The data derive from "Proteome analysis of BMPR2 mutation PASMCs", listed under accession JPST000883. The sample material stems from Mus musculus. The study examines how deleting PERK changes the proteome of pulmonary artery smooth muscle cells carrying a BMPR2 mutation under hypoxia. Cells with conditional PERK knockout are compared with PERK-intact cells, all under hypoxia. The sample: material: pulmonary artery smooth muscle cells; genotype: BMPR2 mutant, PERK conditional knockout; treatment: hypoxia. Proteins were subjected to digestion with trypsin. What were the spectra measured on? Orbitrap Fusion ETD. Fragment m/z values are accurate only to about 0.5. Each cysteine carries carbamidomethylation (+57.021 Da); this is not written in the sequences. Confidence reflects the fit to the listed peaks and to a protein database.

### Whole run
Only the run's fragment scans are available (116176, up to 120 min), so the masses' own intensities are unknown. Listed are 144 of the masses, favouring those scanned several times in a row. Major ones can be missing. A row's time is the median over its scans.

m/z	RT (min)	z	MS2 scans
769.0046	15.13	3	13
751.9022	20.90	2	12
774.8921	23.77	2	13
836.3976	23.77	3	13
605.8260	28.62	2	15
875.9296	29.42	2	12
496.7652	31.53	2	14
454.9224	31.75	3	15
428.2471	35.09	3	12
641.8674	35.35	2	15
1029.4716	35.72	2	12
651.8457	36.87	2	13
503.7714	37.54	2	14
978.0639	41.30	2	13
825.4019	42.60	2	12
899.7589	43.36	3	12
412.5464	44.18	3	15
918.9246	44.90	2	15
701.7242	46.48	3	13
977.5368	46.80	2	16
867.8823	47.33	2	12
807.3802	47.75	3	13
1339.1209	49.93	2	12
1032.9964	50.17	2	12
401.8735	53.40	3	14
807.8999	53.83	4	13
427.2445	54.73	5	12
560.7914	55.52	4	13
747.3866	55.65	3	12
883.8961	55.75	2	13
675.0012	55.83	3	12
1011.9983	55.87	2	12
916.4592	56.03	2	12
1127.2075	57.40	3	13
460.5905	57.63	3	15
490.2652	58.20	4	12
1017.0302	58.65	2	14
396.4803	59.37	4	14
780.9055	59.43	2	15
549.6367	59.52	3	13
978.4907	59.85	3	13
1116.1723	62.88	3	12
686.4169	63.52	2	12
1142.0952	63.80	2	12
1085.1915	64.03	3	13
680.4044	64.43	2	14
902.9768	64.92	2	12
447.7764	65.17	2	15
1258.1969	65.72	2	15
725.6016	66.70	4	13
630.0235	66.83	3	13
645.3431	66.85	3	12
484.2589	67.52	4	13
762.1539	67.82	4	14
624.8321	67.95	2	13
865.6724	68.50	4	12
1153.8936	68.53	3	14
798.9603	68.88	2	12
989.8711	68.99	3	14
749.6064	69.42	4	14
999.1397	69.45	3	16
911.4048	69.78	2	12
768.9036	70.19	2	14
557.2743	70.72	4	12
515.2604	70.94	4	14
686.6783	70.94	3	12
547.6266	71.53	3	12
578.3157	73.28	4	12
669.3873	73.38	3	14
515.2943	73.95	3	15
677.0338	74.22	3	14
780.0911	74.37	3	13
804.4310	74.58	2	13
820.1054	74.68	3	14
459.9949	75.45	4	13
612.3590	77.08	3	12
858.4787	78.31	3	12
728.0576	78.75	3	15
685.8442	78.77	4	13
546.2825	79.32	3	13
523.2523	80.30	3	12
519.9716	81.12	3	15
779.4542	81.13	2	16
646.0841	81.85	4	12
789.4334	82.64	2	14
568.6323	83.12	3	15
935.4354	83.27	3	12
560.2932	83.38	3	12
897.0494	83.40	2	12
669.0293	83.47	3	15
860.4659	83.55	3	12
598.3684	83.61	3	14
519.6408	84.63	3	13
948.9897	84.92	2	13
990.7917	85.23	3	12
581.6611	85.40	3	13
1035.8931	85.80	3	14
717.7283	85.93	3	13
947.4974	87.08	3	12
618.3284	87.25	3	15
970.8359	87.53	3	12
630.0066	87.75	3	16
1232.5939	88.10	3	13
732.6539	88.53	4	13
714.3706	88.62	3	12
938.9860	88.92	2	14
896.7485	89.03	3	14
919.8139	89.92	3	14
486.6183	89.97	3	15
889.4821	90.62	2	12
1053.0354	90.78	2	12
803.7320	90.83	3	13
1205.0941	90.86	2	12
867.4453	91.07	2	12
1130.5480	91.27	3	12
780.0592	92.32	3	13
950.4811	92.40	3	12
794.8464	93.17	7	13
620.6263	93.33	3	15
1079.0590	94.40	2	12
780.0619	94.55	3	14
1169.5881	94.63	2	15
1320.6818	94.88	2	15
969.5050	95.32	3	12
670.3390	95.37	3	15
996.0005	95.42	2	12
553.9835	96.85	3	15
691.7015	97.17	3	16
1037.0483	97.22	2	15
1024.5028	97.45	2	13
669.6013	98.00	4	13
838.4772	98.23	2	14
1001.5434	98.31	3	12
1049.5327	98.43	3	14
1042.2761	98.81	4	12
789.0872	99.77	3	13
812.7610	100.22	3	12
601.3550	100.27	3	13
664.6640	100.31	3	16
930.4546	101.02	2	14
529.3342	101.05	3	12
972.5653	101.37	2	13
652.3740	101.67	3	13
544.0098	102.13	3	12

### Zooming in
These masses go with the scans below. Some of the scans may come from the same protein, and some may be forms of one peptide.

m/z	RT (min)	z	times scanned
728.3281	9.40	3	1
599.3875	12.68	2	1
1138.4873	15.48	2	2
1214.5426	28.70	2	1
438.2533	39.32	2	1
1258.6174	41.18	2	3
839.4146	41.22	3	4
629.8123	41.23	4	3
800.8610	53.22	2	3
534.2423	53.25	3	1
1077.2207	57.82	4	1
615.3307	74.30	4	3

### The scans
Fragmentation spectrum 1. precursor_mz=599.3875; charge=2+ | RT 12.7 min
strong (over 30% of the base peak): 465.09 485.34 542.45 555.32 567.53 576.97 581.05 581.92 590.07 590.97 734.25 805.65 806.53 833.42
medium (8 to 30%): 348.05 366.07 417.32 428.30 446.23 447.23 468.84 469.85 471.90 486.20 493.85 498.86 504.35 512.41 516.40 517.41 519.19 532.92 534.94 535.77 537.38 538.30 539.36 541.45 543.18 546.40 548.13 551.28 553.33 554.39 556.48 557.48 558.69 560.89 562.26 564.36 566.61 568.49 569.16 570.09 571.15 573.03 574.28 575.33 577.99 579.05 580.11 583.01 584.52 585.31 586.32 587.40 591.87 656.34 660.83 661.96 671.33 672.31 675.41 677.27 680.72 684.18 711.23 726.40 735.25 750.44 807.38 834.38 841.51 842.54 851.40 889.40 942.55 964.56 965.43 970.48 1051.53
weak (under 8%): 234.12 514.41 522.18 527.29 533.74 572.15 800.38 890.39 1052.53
Assigned peaks:
234.12  y2
519.19  y5
942.55  y9
750.44  b7
851.40  b8
964.56  b9
1051.53  b10
590.07  precursor-H2O²⁺
1052.53  b10 M+1
Peptide call: VRKPVVATISK
ID confidence: good

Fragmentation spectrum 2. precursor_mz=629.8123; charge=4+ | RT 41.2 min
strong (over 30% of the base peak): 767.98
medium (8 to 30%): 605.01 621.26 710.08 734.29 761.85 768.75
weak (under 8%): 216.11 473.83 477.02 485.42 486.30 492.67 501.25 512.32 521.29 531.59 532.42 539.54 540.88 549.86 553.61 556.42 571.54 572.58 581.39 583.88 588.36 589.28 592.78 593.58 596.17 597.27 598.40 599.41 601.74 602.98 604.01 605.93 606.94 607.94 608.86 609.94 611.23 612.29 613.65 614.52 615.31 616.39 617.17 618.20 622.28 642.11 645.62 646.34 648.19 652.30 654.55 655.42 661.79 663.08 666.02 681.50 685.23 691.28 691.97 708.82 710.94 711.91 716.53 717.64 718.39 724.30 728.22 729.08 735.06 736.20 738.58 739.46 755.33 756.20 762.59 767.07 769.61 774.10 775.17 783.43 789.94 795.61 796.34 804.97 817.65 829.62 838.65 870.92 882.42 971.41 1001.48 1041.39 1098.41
Assigned peaks:
605.01  y11²⁺
710.08  y13²⁺
738.58  y14²⁺
774.10  y15²⁺
838.65  y16²⁺
734.29  y20³⁺
767.98  y21³⁺
216.11  b2
1098.41  b10
761.85  y21-H2O³⁺
Peptide call: SQTEEHEEAGPLPTKVNLAHSEI
ID confidence: firm

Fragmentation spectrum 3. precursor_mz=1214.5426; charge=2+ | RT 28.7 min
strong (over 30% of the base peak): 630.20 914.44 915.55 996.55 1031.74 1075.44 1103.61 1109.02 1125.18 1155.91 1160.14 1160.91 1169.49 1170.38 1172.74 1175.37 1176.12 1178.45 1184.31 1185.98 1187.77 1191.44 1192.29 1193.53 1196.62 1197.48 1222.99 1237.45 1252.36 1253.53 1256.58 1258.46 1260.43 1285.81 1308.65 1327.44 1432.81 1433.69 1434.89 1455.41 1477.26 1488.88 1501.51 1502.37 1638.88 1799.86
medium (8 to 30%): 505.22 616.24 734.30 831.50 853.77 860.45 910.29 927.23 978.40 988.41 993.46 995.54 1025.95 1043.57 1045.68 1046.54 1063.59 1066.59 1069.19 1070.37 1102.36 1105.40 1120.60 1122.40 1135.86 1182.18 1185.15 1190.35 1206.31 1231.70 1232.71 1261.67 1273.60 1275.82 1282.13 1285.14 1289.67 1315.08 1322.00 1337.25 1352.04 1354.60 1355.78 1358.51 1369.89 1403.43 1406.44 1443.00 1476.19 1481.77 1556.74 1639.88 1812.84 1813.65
Assigned peaks:
616.24  y6
1063.59  y10
1120.60  y11
1191.44  y12
1354.60  y13
1501.51  y14
1638.88  y15
630.20  b5
927.23  b7
1237.45  b9
1308.65  b10
1812.84  b15
860.45  y8-H2O
988.41  y9-H2O
910.29  b7-NH3
1355.78  y13 M+1
1502.37  y14 M+1
1639.88  y15 M+1
1813.65  b15 M+1
Peptide call: TRENECHFYAGGQVYPGEASR
ID confidence: good

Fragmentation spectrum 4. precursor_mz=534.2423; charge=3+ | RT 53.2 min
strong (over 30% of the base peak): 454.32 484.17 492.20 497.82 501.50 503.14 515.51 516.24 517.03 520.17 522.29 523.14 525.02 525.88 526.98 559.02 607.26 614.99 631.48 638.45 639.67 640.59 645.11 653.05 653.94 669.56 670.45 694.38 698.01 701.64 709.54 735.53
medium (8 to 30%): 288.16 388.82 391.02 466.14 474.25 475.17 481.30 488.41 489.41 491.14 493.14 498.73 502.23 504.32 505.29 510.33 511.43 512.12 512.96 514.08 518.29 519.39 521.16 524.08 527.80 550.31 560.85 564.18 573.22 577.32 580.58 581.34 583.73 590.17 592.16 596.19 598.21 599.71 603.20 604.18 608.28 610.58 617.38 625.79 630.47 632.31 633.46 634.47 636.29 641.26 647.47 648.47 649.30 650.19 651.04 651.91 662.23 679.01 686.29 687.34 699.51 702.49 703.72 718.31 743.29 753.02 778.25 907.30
Assigned peaks:
288.16  y2
492.20  y4
607.26  y5
694.38  y6
662.23  y11²⁺
391.02  b3
520.17  b4
649.30  b5
778.25  b6
907.30  b7
454.32  b7²⁺
497.82  b8²⁺
583.73  b10²⁺
493.14  y4 M+1
Peptide call: NYLEEEESDGFLR
ID confidence: firm

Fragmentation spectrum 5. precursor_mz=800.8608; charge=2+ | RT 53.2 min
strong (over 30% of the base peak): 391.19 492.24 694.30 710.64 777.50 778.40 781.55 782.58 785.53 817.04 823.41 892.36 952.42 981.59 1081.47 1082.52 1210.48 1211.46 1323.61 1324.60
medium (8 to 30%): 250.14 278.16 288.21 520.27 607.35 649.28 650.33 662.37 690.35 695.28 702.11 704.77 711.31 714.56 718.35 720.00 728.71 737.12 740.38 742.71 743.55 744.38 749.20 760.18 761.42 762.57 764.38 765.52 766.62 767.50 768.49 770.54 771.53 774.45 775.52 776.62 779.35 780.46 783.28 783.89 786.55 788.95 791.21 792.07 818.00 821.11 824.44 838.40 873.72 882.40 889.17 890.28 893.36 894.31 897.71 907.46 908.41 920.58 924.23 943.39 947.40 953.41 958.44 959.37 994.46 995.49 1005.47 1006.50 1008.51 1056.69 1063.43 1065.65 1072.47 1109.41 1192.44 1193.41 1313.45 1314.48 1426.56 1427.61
The same neutral mass as scan 4, at another charge and at about the same time. The peaks in common include that scan's b5, b6, b7, y2, y4, y5, y6 and y11²⁺.
Assigned peaks:
288.21  y2
492.24  y4
607.35  y5
694.30  y6
823.41  y7
952.42  y8
1081.47  y9
1210.48  y10
1323.61  y11
662.37  y11²⁺
278.16  b2
391.19  b3
520.27  b4
649.28  b5
778.40  b6
907.46  b7
994.46  b8
1109.41  b9
1313.45  b11
1426.56  b12
1063.43  y9-H2O
250.14  a2
792.07  precursor-H2O²⁺
695.28  y6 M+1
779.35  b6 M+1
824.44  y7 M+1
908.41  b7 M+1
953.41  y8 M+1
1082.52  y9 M+1
1211.46  y10 M+1
1314.48  b11 M+1
1324.60  y11 M+1
Peptide call: NYLEEEESDGFLR
ID confidence: firm

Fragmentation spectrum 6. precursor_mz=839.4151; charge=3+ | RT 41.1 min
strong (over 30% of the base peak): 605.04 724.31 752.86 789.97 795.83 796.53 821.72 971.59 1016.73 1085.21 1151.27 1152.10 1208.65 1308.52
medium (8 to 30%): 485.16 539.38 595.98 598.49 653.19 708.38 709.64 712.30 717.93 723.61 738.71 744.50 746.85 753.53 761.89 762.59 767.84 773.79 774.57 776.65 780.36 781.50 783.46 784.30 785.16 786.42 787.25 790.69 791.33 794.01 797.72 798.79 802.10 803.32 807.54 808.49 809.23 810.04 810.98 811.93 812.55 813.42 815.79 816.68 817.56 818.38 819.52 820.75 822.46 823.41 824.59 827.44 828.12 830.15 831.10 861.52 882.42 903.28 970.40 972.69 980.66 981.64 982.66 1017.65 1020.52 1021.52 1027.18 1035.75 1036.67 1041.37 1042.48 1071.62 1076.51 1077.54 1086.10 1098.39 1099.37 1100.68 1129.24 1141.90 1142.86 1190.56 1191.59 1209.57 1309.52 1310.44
The same neutral mass as scan 2, at another charge and at about the same time. Shared peaks include scan 2's b10, y11²⁺ and y14²⁺.
Assigned peaks:
485.16  y4
783.46  y7
882.42  y8
1208.65  y11
605.04  y11²⁺
738.71  y14²⁺
903.28  y17²⁺
971.59  y18²⁺
1100.68  y20²⁺
1151.27  y21²⁺
712.30  b6
970.40  b8
1041.37  b9
1098.39  b10
598.49  b11²⁺
1308.52  b12
1016.73  b19²⁺
1085.21  b20²⁺
752.86  b21³⁺
795.83  b22³⁺
1042.48  b9 M+1
1099.37  b10 M+1
1209.57  y11 M+1
1309.52  b12 M+1
Peptide call: SQTEEHEEAGPLPTKVNLAHSEI
ID confidence: firm

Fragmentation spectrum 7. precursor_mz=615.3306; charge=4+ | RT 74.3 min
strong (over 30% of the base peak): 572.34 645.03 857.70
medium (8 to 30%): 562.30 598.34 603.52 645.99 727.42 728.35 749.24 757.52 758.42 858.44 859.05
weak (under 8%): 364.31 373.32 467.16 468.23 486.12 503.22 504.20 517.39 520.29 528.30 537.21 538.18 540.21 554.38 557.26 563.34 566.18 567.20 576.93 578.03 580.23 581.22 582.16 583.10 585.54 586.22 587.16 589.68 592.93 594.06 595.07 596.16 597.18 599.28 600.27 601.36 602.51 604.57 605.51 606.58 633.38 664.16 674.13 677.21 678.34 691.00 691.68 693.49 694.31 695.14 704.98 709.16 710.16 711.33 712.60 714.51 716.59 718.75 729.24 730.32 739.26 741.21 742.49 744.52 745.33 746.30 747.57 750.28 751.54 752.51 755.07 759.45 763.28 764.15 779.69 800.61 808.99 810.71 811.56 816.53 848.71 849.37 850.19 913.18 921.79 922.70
Assigned peaks:
645.03  y12²⁺
857.70  y16²⁺
572.34  y16³⁺
757.52  y21³⁺
503.22  b5
745.33  b7
727.42  b7-H2O
728.35  b7-NH3
598.34  b6-H2O or y5-H2O
729.24  b7-NH3 M+1
746.30  b7 M+1
Peptide call: GMSLNLEPDNVGVVVFGNDKLIK
ID confidence: firm

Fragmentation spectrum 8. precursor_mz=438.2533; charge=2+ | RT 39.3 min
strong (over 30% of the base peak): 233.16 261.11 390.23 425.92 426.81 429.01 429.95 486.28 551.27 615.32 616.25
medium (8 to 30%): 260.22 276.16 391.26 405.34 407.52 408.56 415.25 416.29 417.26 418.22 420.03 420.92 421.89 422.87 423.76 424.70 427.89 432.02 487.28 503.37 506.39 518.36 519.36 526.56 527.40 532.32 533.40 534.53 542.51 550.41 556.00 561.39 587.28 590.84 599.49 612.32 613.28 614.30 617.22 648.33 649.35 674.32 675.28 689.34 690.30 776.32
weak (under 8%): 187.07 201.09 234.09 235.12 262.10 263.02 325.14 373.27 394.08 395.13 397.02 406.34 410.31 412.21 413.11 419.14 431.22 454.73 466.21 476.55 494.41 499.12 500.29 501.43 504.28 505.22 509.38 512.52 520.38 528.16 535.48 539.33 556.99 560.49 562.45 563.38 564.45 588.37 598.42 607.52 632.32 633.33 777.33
Assigned peaks:
390.23  y3
503.37  y4
689.34  y5
776.32  y6
187.07  b2
486.28  b4
429.01  precursor-H2O²⁺
487.28  b4 M+1
690.30  y5 M+1
777.33  y6 M+1
Peptide call: VSWIKDK
ID confidence: tentative

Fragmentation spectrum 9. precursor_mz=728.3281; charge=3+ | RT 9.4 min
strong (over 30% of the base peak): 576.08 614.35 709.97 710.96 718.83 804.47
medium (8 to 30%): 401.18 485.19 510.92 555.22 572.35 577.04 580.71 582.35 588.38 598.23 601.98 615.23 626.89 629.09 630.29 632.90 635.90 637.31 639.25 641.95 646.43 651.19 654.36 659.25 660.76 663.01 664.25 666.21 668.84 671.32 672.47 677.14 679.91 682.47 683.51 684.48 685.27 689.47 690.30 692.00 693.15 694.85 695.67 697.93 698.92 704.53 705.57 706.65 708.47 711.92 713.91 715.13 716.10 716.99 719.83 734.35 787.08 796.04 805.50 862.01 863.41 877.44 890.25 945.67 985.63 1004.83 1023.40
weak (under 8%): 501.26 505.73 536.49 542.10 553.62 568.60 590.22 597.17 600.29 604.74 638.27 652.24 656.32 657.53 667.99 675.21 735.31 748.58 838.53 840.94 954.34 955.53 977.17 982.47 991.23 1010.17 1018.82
Assigned peaks:
734.35  y7
863.41  y8
1023.40  y9
704.53  y12²⁺
804.47  y14²⁺
862.01  y15²⁺
985.63  y17²⁺
576.08  b5
660.76  b11²⁺
840.94  b15²⁺
954.34  b17²⁺
890.25  b8 or b16²⁺
577.04  b5 M+1
735.31  y7 M+1
Peptide call: GRSCDSLNNRCEGSSVQTR
ID confidence: firm

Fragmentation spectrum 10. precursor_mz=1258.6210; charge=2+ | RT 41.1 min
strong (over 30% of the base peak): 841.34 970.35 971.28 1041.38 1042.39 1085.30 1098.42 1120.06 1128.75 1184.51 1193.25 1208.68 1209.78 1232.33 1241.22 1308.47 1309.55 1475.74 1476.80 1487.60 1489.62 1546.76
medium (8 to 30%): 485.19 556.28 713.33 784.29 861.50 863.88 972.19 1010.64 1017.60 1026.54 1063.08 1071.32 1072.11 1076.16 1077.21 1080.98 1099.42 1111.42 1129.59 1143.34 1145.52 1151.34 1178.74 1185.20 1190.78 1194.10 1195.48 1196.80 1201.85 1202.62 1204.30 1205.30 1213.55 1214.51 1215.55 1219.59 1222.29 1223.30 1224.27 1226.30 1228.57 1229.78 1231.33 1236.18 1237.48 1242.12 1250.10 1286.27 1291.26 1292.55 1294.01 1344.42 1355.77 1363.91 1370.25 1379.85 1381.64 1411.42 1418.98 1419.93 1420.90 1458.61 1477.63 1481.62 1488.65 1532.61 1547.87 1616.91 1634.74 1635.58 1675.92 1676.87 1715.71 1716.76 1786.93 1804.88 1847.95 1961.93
Same neutral mass as scan 6, at another charge and at about the same time. The peaks in common include scan 6's b8, b9, b10, b12, b20²⁺, y4, y11 and y21²⁺.
Assigned peaks:
485.19  y4
556.28  y5
1010.64  y9
1208.68  y11
1475.74  y14
1546.76  y15
1675.92  y16
1804.88  y17
1151.34  y21²⁺
841.34  b7
970.35  b8
1041.38  b9
1098.42  b10
1195.48  b11
1308.47  b12
1634.74  b15
1847.95  b17
1085.30  b20²⁺
1128.75  b21²⁺
1193.25  b22²⁺
1786.93  y17-H2O
1489.62  b14-NH3
1715.71  b16-H2O
1716.76  b16-NH3
1042.39  b9 M+1
1099.42  b10 M+1
1209.78  y11 M+1
1309.55  b12 M+1
1476.80  y14 M+1
1547.87  y15 M+1
1635.58  b15 M+1
Peptide call: SQTEEHEEAGPLPTKVNLAHSEI
ID confidence: firm

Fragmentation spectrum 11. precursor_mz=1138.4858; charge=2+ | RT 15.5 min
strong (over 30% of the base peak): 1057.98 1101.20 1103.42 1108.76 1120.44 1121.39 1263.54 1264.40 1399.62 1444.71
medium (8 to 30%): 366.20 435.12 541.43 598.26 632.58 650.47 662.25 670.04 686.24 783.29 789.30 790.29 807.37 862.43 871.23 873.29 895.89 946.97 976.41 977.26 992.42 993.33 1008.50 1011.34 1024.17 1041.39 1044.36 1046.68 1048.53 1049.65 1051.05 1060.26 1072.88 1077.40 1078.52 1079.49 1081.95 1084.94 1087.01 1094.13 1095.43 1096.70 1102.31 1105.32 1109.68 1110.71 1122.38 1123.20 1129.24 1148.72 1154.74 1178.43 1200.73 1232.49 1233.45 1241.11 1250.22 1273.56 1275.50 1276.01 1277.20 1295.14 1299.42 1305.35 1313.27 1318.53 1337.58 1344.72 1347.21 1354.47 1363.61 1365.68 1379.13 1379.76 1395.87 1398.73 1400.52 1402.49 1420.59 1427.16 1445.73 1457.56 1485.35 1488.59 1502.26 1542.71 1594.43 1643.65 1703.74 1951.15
Assigned peaks: no ion series assigned
Peptide call: no peptide assigned

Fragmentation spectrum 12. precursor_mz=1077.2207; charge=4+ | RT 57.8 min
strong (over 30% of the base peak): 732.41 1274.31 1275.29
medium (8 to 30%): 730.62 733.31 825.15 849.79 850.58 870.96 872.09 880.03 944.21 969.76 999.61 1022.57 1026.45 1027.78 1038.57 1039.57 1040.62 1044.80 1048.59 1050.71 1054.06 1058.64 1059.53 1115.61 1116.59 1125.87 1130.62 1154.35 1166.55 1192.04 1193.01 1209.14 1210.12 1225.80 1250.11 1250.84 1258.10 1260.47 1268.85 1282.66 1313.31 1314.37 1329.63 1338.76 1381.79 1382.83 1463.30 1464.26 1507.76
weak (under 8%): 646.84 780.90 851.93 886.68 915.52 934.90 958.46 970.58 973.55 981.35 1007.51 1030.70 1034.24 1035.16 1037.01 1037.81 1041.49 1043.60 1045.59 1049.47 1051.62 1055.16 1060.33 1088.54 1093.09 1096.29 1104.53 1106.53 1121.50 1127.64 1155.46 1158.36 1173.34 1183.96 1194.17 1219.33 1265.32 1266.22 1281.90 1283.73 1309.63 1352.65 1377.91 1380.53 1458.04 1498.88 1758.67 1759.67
Assigned peaks:
732.41  y6
973.55  y8
1088.54  y9
1039.57  y17²⁺
1225.80  y20²⁺
1274.31  y21²⁺
1381.79  y23²⁺
1463.30  y24²⁺
1498.88  y25²⁺
999.61  y25³⁺
1309.63  b11
1380.53  b12
1758.67  b15
880.03  b15²⁺
1050.71  b18²⁺
1154.35  b29³⁺
1192.04  b30³⁺
733.31  y6 M+1
1759.67  b15 M+1
Peptide call: TKLECESACTEAYSQPDEQYACHLGCQDQLPFAELR picked at isotope +1
ID confidence: fair
Runners-up: TKLECESACTEAYSQPDEQYACHLGCQ[Deamidated]DQLPFAELR (speculative)
Deamidation and a 13C precursor both add about 1 Da.

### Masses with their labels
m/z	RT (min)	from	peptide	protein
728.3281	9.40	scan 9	GRSCDSLNNRCEGSSVQTR	Thbs1
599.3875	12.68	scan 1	VRKPVVATISK	Slc7a11
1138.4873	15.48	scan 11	unknown	-
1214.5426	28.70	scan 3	TRENECHFYAGGQVYPGEASR	Prdx4
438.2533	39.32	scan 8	VSWIKDK (uncertain)	Pds5a, if the peptide is right
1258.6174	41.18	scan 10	SQTEEHEEAGPLPTKVNLAHSEI	Tmem59
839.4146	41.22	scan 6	SQTEEHEEAGPLPTKVNLAHSEI	Tmem59
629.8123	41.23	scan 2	SQTEEHEEAGPLPTKVNLAHSEI	Tmem59
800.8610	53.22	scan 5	NYLEEEESDGFLR	Tmem59
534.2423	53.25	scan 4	NYLEEEESDGFLR	Tmem59
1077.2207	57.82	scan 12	TKLECESACTEAYSQPDEQYACHLGCQDQLPFAELR picked at isotope +1 (uncertain)	Tmem59, if the peptide is right
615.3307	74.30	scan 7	GMSLNLEPDNVGVVVFGNDKLIK	Atp5f1a

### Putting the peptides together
- Scans 2, 4, 5, 6 and 10: 2 peptides of Transmembrane protein 59 (Tmem59, Q9QY73). These scans cover residues 220-232 and 301-323 of its 323 residues. Scan 12 may belong here too.